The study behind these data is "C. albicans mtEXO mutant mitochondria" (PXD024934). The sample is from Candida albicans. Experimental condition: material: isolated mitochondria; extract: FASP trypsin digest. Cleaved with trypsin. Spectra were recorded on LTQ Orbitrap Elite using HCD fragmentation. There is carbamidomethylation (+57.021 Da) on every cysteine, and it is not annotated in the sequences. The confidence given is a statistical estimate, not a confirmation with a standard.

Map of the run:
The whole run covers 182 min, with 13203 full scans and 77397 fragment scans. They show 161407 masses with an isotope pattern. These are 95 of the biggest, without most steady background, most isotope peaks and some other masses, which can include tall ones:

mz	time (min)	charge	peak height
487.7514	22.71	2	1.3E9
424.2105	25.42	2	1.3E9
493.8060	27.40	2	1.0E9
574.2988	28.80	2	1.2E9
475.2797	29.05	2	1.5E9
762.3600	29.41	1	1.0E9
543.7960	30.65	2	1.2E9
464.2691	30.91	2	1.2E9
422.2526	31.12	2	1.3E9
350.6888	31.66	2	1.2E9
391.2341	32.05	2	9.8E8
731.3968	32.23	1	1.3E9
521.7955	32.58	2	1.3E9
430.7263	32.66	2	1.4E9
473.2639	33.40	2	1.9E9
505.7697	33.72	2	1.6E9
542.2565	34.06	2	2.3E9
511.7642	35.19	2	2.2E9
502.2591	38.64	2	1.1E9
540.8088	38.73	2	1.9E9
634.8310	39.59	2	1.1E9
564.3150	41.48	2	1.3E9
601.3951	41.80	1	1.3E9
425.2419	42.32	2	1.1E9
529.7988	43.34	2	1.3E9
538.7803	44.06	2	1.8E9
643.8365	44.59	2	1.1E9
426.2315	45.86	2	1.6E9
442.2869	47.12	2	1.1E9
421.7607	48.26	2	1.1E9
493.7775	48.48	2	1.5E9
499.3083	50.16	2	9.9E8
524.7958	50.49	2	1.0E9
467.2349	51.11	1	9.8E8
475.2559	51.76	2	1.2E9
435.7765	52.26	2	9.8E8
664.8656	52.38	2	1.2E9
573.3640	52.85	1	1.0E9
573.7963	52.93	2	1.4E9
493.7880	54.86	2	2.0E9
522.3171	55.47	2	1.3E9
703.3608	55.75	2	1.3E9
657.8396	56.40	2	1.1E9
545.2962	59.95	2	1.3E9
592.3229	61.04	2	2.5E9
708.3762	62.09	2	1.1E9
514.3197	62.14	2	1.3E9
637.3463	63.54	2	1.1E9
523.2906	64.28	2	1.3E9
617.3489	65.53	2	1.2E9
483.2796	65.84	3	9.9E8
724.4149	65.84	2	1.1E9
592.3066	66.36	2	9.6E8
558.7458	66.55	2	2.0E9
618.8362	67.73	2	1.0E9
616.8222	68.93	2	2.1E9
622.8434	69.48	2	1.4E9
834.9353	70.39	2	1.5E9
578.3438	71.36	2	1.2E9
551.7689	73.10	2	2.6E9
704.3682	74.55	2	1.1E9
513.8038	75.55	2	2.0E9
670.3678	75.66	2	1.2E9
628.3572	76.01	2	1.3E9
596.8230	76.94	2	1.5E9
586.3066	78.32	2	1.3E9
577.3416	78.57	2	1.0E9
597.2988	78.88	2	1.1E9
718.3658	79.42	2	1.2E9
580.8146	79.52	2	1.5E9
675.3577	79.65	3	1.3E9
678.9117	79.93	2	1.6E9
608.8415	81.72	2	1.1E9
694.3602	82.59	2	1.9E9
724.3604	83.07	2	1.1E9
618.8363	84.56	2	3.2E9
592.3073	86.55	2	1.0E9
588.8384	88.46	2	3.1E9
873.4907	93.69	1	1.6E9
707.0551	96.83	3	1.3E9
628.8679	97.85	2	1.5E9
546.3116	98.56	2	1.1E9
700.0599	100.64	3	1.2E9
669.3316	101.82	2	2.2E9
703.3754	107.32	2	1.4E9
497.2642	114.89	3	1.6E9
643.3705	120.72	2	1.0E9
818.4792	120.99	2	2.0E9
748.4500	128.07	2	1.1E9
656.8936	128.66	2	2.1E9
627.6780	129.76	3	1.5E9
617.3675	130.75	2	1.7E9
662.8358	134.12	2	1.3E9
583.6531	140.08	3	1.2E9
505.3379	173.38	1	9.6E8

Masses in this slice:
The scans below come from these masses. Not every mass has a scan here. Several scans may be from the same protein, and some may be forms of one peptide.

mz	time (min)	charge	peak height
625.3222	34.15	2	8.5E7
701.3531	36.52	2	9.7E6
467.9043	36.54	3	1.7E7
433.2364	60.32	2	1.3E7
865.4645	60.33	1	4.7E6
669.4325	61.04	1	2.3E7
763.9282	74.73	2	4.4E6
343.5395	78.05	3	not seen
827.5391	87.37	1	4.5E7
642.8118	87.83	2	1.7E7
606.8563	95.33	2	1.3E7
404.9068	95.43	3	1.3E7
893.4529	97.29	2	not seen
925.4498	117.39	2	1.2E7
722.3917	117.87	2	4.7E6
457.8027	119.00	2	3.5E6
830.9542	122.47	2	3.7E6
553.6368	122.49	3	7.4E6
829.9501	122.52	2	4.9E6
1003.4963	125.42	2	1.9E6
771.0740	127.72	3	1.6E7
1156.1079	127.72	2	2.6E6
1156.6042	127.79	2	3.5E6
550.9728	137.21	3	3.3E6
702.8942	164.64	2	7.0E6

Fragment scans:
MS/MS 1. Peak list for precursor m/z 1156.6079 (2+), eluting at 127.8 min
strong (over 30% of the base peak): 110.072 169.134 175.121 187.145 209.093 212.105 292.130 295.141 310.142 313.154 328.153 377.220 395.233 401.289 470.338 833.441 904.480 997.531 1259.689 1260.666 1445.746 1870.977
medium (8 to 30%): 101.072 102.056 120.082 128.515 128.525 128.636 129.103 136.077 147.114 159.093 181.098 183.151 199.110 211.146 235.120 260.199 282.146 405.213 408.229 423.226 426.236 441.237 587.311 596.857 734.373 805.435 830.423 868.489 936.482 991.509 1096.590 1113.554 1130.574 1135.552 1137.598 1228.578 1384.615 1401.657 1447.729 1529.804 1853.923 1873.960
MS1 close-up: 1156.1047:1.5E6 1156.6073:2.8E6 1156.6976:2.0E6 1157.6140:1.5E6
Call: EPTIPNTLWYVESSSHPLLK picked at isotope +1 [strong]
From: Dolichyl-phosphate-mannose--protein mannosyltransferase 5 (PMT5, Q5ACU3)
Matched peaks: a1 102.056 | imm. H 110.072 | y1-18 129.103 | imm. Y 136.077 | y1 147.114 | imm. W 159.093 | a2 199.110 | b2-18 209.093 | y2 260.199 | internal PNT-18 295.141 | b3-18 310.142 | internal PNT 313.154 | b3 328.153 | b4-18 423.226 | internal TIPN 426.236 | b4 441.237 | y4 470.338 | y8 868.489 | y9 997.531 | y10 1096.590 | y11 1259.689 | y12 1445.746 | y16 1870.977

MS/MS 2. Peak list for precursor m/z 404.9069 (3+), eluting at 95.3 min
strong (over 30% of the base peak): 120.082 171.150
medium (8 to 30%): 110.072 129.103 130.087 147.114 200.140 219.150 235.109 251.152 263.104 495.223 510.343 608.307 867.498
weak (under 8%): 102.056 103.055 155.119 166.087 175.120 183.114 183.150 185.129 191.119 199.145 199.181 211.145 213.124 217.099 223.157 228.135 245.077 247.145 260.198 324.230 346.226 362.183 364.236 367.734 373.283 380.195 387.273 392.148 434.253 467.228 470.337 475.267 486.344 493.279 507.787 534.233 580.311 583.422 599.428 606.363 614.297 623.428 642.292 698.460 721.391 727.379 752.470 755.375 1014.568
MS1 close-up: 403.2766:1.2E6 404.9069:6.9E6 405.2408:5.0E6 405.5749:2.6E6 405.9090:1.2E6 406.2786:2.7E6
Call: VVFDEIHLIK [very strong]
From: Dolichyl-phosphate-mannose--protein mannosyltransferase 5 (PMT5, Q5ACU3)
Matched peaks: imm. E 102.056 | imm. H 110.072 | imm. F 120.082 | y1-18 129.103 | y1-17 130.087 | y1 147.114 | a2 171.150 | b2 199.145 | internal VF-28 219.150 | internal IH-28 223.157 | internal FD-28 235.109 | internal DE 245.077 | internal VF 247.145 | internal IH 251.152 | y2 260.198 | internal FD 263.104 | internal EIH-18 362.183 | internal IHL 364.236 | y6-18^2 367.734 | y3 373.283 | internal EIH 380.195 | internal FDE 392.148 | y7^2 434.253 | internal EIHL 493.279 | internal DEIH 495.223 | y8^2 507.787 | y4 510.343 | y5 623.428 | y6 752.470 | y7 867.498 | y8 1014.568

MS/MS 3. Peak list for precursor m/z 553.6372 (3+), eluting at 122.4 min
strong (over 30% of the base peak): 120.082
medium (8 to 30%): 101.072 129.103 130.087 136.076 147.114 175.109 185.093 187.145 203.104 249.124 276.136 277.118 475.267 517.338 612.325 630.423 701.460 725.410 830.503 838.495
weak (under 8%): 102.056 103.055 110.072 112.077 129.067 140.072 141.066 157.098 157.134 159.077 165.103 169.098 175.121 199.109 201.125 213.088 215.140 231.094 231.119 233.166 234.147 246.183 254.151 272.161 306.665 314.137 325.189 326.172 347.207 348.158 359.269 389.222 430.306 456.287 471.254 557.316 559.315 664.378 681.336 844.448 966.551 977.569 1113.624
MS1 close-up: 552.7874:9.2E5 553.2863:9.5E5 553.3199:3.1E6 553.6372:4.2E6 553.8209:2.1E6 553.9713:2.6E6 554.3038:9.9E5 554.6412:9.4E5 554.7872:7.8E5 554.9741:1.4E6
Call: TTETIFQLIHQATR [very strong]
From: Dolichyl-phosphate-mannose--protein mannosyltransferase 5 (PMT5, Q5ACU3)
Matched peaks: imm. Q 101.072 | imm. E 102.056 | imm. H 110.072 | imm. F 120.082 | y3-18^2 165.103 | a2 175.109 | y1 175.121 | b2-18 185.093 | internal TI-28 187.145 | b2 203.104 | internal TI 215.140 | internal FQ 276.136 | y5^2 306.665 | b3-18 314.137 | y3 347.207 | internal IFQ 389.222 | y4 475.267 | y9^2 557.316 | y5 612.325 | y11^2 664.378 | y6 725.410 | y7 838.495 | y8 966.551 | y9 1113.624

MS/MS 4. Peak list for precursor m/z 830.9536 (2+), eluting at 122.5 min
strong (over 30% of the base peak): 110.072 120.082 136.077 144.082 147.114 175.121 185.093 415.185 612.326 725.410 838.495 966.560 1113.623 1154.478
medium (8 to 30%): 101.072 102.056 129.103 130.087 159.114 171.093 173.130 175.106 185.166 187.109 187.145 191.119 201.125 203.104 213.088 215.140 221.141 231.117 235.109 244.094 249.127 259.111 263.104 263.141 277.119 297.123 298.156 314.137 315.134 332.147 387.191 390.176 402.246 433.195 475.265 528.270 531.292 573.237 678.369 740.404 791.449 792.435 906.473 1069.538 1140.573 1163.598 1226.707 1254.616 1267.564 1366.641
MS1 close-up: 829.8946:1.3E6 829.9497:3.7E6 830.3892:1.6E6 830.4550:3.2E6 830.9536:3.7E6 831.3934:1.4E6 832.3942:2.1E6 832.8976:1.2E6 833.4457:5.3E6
Call: TTETIFQLIHQATR picked at isotope +2 [very strong]
From: Dolichyl-phosphate-mannose--protein mannosyltransferase 5 (PMT5, Q5ACU3)
Matched peaks: imm. Q 101.072 | imm. E 102.056 | imm. H 110.072 | imm. F 120.082 | y1 175.121 | b2-18 185.093 | internal TI-28 187.145 | b2 203.104 | internal TI 215.140 | b3-18 314.137 | b3 332.147 | b4-18 415.185 | b4 433.195 | y4 475.265 | b5-18 528.270 | y5 612.326 | y6 725.410 | y7 838.495 | y8 966.560 | y9 1113.623 | y10 1226.707

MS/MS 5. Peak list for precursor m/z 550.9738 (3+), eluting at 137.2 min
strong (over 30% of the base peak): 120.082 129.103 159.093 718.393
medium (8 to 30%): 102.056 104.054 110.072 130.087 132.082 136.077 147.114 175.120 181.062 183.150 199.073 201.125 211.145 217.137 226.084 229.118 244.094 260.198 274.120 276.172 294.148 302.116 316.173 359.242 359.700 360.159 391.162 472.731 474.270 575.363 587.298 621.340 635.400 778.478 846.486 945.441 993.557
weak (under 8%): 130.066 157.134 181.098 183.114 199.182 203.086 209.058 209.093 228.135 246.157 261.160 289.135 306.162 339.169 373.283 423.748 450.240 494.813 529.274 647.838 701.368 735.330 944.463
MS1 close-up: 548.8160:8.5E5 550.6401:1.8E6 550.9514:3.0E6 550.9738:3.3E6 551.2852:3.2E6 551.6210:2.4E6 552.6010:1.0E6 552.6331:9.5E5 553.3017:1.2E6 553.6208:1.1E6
Call: QPLEHIDEIMAILK picked at isotope +1 [strong]
From: Histone acetyltransferase (TRA1, A0A1D8PPL1)
Matched peaks: imm. E 102.056 | imm. M 104.054 | imm. H 110.072 | y1-18 129.103 | y1-17 130.087 | y1 147.114 | b2-17 209.093 | y2 260.198 | internal IMA 316.173 | b6^2 359.700 | y3 373.283 | b4-18 450.240 | b8-18^2 472.731 | b9-18^2 529.274 | y5 575.363 | b5-18 587.298 | y11-17^2 647.838 | b6-17 701.368 | b6 718.393 | b8-17 945.441

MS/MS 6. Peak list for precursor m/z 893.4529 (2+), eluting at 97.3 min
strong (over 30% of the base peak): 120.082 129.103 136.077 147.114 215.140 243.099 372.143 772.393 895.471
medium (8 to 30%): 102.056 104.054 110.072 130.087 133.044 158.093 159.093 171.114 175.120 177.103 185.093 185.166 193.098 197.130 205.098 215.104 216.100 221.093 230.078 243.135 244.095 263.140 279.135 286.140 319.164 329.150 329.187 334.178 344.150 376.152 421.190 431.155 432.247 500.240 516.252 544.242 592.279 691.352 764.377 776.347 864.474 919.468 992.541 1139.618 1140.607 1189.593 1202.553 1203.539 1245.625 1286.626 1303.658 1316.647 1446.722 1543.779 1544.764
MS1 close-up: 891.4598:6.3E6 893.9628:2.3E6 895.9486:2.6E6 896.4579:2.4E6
Call: ELPSGYFQGPFRPYK [strong]
From: Dolichyl-phosphate-mannose--protein mannosyltransferase 5 (PMT5, Q5ACU3)
Matched peaks: a1 102.056 | imm. F 120.082 | y1-18 129.103 | y1-17 130.087 | imm. Y 136.077 | y1 147.114 | a2 215.140 | b2 243.135 | y13^2 772.393 | y7 864.474 | y8 992.541 | y9 1139.618 | y12 1446.722 | y13 1543.779

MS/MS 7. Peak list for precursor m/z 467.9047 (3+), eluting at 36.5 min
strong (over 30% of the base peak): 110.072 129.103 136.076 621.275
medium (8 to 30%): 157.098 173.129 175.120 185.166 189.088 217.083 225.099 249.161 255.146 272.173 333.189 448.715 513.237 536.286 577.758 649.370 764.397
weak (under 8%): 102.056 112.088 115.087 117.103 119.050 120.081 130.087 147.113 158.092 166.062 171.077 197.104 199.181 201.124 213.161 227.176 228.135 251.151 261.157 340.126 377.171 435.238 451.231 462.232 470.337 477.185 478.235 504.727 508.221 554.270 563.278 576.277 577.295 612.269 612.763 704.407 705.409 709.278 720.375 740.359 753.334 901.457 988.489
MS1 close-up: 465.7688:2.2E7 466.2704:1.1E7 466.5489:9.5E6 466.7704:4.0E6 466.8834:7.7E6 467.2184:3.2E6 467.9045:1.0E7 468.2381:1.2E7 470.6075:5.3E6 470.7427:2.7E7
Call: YLHSHDLTYPR [very strong]
From: Dolichyl-phosphate-mannose--protein mannosyltransferase 5 (PMT5, Q5ACU3)
Matched peaks: imm. H 110.072 | imm. R-17 112.088 | imm. Y 136.076 | y1-17 158.092 | y1 175.120 | a2 249.161 | y2-17 255.146 | y2 272.173 | internal SHD 340.126 | b6^2 377.171 | y3 435.238 | y7^2 451.231 | prec-17^3 462.232 | internal HSHD 477.185 | y4 536.286 | y9-18^2 554.270 | y9^2 563.278 | y5 649.370 | b6 753.334 | y6 764.397 | y7 901.457 | y8 988.489

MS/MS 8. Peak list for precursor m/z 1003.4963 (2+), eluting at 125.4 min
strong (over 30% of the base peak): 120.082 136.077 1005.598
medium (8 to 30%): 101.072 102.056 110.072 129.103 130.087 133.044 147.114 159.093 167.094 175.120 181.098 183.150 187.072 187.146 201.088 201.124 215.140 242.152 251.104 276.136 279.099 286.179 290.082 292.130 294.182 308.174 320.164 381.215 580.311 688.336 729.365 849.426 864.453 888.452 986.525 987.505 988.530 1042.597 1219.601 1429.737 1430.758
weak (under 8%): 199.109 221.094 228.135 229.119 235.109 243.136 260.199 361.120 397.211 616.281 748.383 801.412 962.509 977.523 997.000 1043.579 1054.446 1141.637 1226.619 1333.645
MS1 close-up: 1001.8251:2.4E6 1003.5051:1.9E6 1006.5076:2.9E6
Call: TLAECPITMVSLYQSYK picked at isotope +2 [strong]
From: Histone acetyltransferase (TRA1, A0A1D8PPL1)
Matched peaks: imm. Q 101.072 | imm. E 102.056 | y1-18 129.103 | y1-17 130.087 | imm. C(cam) 133.044 | imm. Y 136.077 | y1 147.114 | a2 187.146 | b2 215.140 | b3 286.179 | internal AEC 361.120 | y3 397.211 | y5 688.336 | y6 801.412 | y7 888.452 | y8 987.505 | y10 1219.601 | y12 1429.737

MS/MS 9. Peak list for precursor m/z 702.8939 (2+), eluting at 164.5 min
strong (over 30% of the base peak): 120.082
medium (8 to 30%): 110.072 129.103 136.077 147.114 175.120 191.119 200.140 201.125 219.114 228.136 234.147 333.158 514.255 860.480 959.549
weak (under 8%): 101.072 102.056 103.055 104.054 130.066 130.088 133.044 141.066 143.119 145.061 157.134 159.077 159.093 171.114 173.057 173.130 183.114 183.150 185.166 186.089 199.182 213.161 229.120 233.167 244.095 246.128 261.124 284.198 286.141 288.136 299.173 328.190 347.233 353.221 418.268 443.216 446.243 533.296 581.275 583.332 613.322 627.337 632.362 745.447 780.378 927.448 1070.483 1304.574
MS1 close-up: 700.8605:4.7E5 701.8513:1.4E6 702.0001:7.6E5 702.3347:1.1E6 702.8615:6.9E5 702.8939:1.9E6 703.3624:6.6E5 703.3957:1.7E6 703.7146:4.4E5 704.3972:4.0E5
Call: FANLVDLVDAISK [very strong]
From: Histone acetyltransferase (TRA1, A0A1D8PPL1)
Matched peaks: imm. F 120.082 | y1-18 129.103 | y1-17 130.088 | y1 147.114 | internal IS-28 173.130 | internal IS-18 183.114 | internal LV-28 185.166 | internal AN 186.089 | a2 191.119 | internal NL-28 200.140 | internal IS 201.125 | internal LV 213.161 | b2 219.114 | internal NL 228.136 | internal DL 229.120 | y2 234.147 | internal VDA 286.141 | internal ANL 299.173 | internal LVD 328.190 | b3 333.158 | y3 347.233 | y4 418.268 | internal DLVD 443.216 | b4 446.243 | y5 533.296 | y6 632.362 | y7 745.447 | y8 860.480 | y9 959.549

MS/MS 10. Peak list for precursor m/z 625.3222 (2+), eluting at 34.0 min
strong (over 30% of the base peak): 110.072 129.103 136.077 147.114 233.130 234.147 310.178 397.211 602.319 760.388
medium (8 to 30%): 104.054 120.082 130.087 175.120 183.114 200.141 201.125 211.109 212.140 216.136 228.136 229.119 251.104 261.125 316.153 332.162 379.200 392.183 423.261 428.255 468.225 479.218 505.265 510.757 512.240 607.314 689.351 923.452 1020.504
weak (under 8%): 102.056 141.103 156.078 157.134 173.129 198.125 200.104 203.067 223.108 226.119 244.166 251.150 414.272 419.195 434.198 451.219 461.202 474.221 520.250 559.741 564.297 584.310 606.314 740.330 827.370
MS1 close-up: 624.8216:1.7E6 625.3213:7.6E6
Call: LNPYASPPSSSK picked at isotope +2 [very strong]
From: Dolichyl-phosphate-mannose--protein mannosyltransferase 5 (PMT5, Q5ACU3)
Matched peaks: y1-18 129.103 | y1-17 130.087 | imm. Y 136.077 | y1 147.114 | a2 200.141 | b2-17 211.109 | y2-18 216.136 | b2 228.136 | internal PY-28 233.130 | y2 234.147 | internal PY 261.125 | internal PYA 332.162 | internal PYAS 419.195 | y5 505.265 | y10^2 510.757 | y6-18 584.310 | y6 602.319 | y7 689.351 | y8 760.388 | y9 923.452 | y10 1020.504

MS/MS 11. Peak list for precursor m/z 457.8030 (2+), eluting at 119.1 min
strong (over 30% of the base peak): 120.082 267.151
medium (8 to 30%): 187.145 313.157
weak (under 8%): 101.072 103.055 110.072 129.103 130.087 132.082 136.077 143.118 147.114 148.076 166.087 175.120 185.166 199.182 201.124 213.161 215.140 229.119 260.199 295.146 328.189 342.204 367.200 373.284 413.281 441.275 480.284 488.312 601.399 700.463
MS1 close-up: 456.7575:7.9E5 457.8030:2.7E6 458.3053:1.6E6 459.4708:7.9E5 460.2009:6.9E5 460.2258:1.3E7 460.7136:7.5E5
Call: TLVLDLLK [very strong]
From: Histone acetyltransferase (TRA1, A0A1D8PPL1)
Matched peaks: y1-18 129.103 | y1-17 130.087 | y1 147.114 | a2 187.145 | b2 215.140 | y2 260.199 | y3 373.284 | y4 488.312 | y5 601.399 | y6 700.463

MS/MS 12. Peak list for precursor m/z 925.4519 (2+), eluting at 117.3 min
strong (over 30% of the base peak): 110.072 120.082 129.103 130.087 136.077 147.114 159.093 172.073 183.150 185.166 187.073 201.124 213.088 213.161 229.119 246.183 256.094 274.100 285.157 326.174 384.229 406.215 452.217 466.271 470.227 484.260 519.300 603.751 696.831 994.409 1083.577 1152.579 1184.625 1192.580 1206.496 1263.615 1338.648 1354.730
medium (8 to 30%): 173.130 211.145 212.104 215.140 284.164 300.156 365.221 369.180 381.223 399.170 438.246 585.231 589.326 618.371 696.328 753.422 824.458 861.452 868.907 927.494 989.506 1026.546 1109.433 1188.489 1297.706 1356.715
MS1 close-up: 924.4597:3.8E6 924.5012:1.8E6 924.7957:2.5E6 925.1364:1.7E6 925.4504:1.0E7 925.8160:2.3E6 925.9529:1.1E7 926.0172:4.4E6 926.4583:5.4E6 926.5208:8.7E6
Call: LPDWGEYQNEVLCVK [very strong]
From: Dolichyl-phosphate-mannose--protein mannosyltransferase 5 (PMT5, Q5ACU3)
Matched peaks: y1-18 129.103 | y1-17 130.087 | imm. Y 136.077 | y1 147.114 | imm. W 159.093 | a2 183.150 | b2 211.145 | y2 246.183 | b3 326.174 | internal PDW 399.170 | y3 406.215 | y4 519.300 | internal PDWGE 585.231 | y5 618.371 | y7 861.452 | y14^2 868.907 | y8 989.506 | y9 1152.579 | y10-18 1263.615 | y11 1338.648
Probable co-eluting peptide: LVNGLGLTGTTASSLTAFK (2+, m/z 926.02): b2 213.161 | y3 365.221 | b4 384.229 | y4 466.271 | y7 753.422 | y8 824.458 | y11 1083.577 | y12 1184.625 | y13 1297.706 | y14 1354.730

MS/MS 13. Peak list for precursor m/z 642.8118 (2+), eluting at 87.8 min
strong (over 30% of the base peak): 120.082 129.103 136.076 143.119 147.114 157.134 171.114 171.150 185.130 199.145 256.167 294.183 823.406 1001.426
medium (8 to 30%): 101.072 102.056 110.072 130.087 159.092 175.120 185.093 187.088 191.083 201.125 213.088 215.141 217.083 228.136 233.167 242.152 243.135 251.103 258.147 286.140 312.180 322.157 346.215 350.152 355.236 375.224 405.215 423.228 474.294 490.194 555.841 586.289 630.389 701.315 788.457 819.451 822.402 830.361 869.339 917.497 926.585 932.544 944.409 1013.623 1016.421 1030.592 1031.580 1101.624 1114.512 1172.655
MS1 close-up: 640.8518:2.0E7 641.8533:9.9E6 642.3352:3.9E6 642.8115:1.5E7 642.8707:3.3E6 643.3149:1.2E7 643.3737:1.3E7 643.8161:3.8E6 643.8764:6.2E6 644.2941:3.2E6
Call: GLLGNEDYEFK [very strong]
From: Dolichyl-phosphate-mannose--protein mannosyltransferase 5 (PMT5, Q5ACU3)
Matched peaks: imm. E 102.056 | imm. F 120.082 | y1-18 129.103 | y1-17 130.087 | imm. Y 136.076 | a2 143.119 | y1 147.114 | b2 171.114 | y2 294.183 | y3-18 405.215 | y3 423.228 | y4 586.289 | y5 701.315 | y6 830.361 | y7 944.409 | y8 1001.426 | y9 1114.512
Probable co-eluting peptide: IAALESAGVVVEK (2+, m/z 643.37): b2 185.130 | b3 256.167 | y3 375.224 | y4 474.294 | y6 630.389 | y8 788.457 | y9 917.497 | y11 1101.624 | y12 1172.655

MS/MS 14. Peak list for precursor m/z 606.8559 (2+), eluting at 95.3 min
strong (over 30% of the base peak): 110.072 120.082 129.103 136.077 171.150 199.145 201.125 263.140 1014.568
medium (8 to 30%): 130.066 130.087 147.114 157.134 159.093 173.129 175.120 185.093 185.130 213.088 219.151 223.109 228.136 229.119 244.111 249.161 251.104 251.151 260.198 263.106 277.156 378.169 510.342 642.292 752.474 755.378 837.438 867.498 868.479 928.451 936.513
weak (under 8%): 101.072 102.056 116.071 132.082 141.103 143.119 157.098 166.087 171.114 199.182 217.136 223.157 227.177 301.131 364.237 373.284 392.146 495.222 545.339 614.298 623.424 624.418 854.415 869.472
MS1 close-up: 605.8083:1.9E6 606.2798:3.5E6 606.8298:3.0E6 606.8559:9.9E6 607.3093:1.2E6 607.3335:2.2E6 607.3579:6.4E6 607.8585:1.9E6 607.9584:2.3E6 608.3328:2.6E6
The same neutral mass as scan 2, in a different charge state and at about the same time. Recurring here: that scan's y1, y2, y3, y4, y5, y6, y7 and y8.
Call: VVFDEIHLIK [very strong]
From: Dolichyl-phosphate-mannose--protein mannosyltransferase 5 (PMT5, Q5ACU3)
Matched peaks: imm. E 102.056 | imm. H 110.072 | imm. F 120.082 | y1-18 129.103 | y1-17 130.087 | y1 147.114 | a2 171.150 | b2 199.145 | y2 260.198 | internal IHL 364.237 | y3 373.284 | internal FDE 392.146 | internal DEIH 495.222 | y4 510.342 | y5 623.424 | y6 752.474 | y7 867.498 | y8 1014.568

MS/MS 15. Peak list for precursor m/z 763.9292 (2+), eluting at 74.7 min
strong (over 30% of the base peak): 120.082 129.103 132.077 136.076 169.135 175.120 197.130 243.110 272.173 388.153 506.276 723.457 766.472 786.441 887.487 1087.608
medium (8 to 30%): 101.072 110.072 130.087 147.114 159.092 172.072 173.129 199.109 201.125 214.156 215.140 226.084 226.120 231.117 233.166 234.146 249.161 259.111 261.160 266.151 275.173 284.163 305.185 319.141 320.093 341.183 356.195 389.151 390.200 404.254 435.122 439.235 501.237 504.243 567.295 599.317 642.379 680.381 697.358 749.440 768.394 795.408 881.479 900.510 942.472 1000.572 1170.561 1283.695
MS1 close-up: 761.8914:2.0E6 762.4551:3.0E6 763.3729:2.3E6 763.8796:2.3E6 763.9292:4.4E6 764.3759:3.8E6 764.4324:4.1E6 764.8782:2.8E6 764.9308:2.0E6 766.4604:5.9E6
Call: GSVPVSITPGVESAVK [strong]
From: Histone acetyltransferase (TRA1, A0A1D8PPL1)
Matched peaks: y1-18 129.103 | y1-17 130.087 | y1 147.114 | b3-18 226.120 | b4 341.183 | y4 404.254 | y8 786.441 | y9 887.487 | y10 1000.572 | y11 1087.608
Probable co-eluting peptide: NQINNFDIQYTR (2+, m/z 763.37): y1 175.120 | b2 243.110 | b3 356.195 | y3 439.235 | y4 567.295 | y5 680.381 | y6 795.408 | y7 942.472 | y9 1170.561

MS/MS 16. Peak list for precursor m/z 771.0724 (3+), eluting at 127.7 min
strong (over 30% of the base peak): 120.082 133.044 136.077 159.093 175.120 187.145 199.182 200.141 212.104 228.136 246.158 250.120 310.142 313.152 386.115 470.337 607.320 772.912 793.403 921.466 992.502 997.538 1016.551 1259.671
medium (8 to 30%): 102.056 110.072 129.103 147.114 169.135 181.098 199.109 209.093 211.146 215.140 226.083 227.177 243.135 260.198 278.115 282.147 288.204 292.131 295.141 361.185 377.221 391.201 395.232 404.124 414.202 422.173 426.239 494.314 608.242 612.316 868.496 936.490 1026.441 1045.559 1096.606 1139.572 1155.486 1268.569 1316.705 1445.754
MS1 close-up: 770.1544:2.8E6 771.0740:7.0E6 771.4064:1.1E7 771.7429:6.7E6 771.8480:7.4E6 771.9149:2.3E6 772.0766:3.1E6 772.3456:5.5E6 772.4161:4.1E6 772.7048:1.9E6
Call: EPTIPNTLWYVESSSHPLLK [strong]
From: Dolichyl-phosphate-mannose--protein mannosyltransferase 5 (PMT5, Q5ACU3)
Matched peaks: a1 102.056 | imm. H 110.072 | y1-18 129.103 | imm. Y 136.077 | y1 147.114 | imm. W 159.093 | y3^2 187.145 | a2 199.109 | b2-18 209.093 | y2 260.198 | internal PNT-18 295.141 | b3-18 310.142 | internal PNT 313.152 | y8-17^2 426.239 | y4 470.337 | internal PNTLW 612.316 | y8 868.496 | y9 997.538 | y10 1096.606 | y11 1259.671 | y12 1445.754
Probable co-eluting peptide: ENCFAQWFVDAR (2+, m/z 771.85): y1 175.120 | y2 246.158 | y3 361.185 | b3 404.124 | y5 607.320 | y6 793.403 | y7 921.466 | y8 992.502 | y9 1139.572

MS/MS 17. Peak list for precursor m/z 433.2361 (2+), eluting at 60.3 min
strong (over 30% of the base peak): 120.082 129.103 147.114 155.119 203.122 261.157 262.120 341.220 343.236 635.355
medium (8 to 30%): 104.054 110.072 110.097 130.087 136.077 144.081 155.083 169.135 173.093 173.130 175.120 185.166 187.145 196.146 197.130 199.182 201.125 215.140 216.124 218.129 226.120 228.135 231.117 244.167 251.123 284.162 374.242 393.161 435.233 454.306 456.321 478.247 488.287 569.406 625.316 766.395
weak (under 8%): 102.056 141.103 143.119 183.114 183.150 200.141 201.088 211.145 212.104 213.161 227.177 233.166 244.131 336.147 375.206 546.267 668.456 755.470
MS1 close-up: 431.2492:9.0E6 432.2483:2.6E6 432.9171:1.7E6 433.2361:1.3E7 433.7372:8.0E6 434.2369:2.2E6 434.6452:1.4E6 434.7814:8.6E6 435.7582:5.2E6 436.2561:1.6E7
Call: VMFNLNK [very strong]
From: Dolichyl-phosphate-mannose--protein mannosyltransferase 5 (PMT5, Q5ACU3)
Matched peaks: imm. M 104.054 | imm. F 120.082 | y1-18 129.103 | y1-17 130.087 | y1 147.114 | a2 203.122 | b2 231.117 | y2-17 244.131 | y2 261.157 | y3 374.242 | internal FNL 375.206 | internal MFN 393.161 | y4 488.287 | y5 635.355 | y6 766.395

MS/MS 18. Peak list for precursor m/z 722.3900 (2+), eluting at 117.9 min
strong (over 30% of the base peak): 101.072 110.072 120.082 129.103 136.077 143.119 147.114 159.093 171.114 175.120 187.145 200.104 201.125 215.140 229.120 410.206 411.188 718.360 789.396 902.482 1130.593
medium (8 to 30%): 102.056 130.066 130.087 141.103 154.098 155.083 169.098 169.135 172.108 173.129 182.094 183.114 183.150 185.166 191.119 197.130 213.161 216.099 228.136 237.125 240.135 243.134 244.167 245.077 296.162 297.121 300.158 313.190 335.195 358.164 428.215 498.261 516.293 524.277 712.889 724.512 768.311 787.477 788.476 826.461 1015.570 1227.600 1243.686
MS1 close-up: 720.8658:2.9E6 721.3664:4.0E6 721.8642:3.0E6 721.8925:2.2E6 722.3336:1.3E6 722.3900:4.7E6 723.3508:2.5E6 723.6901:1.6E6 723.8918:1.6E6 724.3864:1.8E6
Call: QALDILAPVMSER picked at isotope +1 [very strong]
From: Histone acetyltransferase (TRA1, A0A1D8PPL1)
Matched peaks: a1 101.072 | imm. E 102.056 | a2 172.108 | y1 175.120 | b2-18 182.094 | b2 200.104 | b3-17 296.162 | internal ALD 300.158 | b3 313.190 | b4-18 410.206 | b4-17 411.188 | b4 428.215 | b5-17 524.277 | prec-18^2 712.889 | y6 718.360 | y7 789.396 | y8 902.482 | y9 1015.570 | y10 1130.593 | y11 1243.686

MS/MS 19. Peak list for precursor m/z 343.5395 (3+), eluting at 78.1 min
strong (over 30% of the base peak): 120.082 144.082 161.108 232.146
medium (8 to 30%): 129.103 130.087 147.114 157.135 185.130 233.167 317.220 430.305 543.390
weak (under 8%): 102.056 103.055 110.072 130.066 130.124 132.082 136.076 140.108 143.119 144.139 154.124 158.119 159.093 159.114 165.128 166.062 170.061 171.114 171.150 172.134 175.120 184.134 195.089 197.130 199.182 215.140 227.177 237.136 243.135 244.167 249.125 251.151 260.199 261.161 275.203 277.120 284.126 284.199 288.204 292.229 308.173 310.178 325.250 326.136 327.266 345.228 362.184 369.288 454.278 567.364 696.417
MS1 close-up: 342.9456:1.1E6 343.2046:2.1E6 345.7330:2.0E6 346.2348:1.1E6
Call: ALFEIHGLK picked at isotope +1 [very strong]
From: Histone acetyltransferase (TRA1, A0A1D8PPL1)
Matched peaks: imm. E 102.056 | imm. H 110.072 | imm. F 120.082 | y1-18 129.103 | y1-17 130.087 | y1 147.114 | a2 157.135 | y3^2 159.114 | b2 185.130 | y2 260.199 | internal IHG 308.173 | y3 317.220 | y4 454.278 | y5 567.364

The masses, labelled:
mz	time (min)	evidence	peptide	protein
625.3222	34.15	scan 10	LNPYASPPSSSK picked at isotope +2	PMT5
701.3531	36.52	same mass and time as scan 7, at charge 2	YLHSHDLTYPR	PMT5
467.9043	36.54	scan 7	YLHSHDLTYPR	PMT5
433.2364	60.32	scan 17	VMFNLNK	PMT5
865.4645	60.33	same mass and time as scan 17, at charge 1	VMFNLNK	PMT5
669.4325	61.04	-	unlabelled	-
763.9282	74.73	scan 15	GSVPVSITPGVESAVK	TRA1
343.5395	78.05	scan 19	ALFEIHGLK picked at isotope +1	TRA1
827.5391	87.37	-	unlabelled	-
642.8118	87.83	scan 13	GLLGNEDYEFK	PMT5
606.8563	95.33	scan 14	VVFDEIHLIK	PMT5
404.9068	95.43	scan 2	VVFDEIHLIK	PMT5
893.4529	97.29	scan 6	ELPSGYFQGPFRPYK	PMT5
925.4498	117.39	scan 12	LPDWGEYQNEVLCVK	PMT5
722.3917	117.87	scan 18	QALDILAPVMSER picked at isotope +1	TRA1
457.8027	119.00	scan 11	TLVLDLLK	TRA1
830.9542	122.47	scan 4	TTETIFQLIHQATR picked at isotope +2	PMT5
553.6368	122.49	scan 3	TTETIFQLIHQATR	PMT5
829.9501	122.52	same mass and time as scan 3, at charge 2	TTETIFQLIHQATR	PMT5
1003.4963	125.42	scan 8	TLAECPITMVSLYQSYK picked at isotope +2	TRA1
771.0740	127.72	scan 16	EPTIPNTLWYVESSSHPLLK	PMT5
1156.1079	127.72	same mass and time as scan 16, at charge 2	EPTIPNTLWYVESSSHPLLK	PMT5
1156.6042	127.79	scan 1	EPTIPNTLWYVESSSHPLLK picked at isotope +1	PMT5
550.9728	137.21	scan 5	QPLEHIDEIMAILK picked at isotope +1	TRA1
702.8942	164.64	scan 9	FANLVDLVDAISK	TRA1

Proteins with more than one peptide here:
- Scans 1, 2, 3, 4, 6, 7, 10, 12, 13, 14, 16 and 17: 9 peptides of Dolichyl-phosphate-mannose--protein mannosyltransferase 5 (PMT5, Q5ACU3). These scans cover residues 4-18, 57-66, 322-332, 413-423, 444-457, 467-501, 524-530 and 601-612 of its 725 residues.
- Scans 5, 8, 9, 11, 15, 18 and 19: 7 peptides of Histone acetyltransferase (TRA1, A0A1D8PPL1). These scans cover residues 208-224, 972-996, 1257-1264, 1658-1670, 1934-1946 and 3285-3298 of its 3821 residues.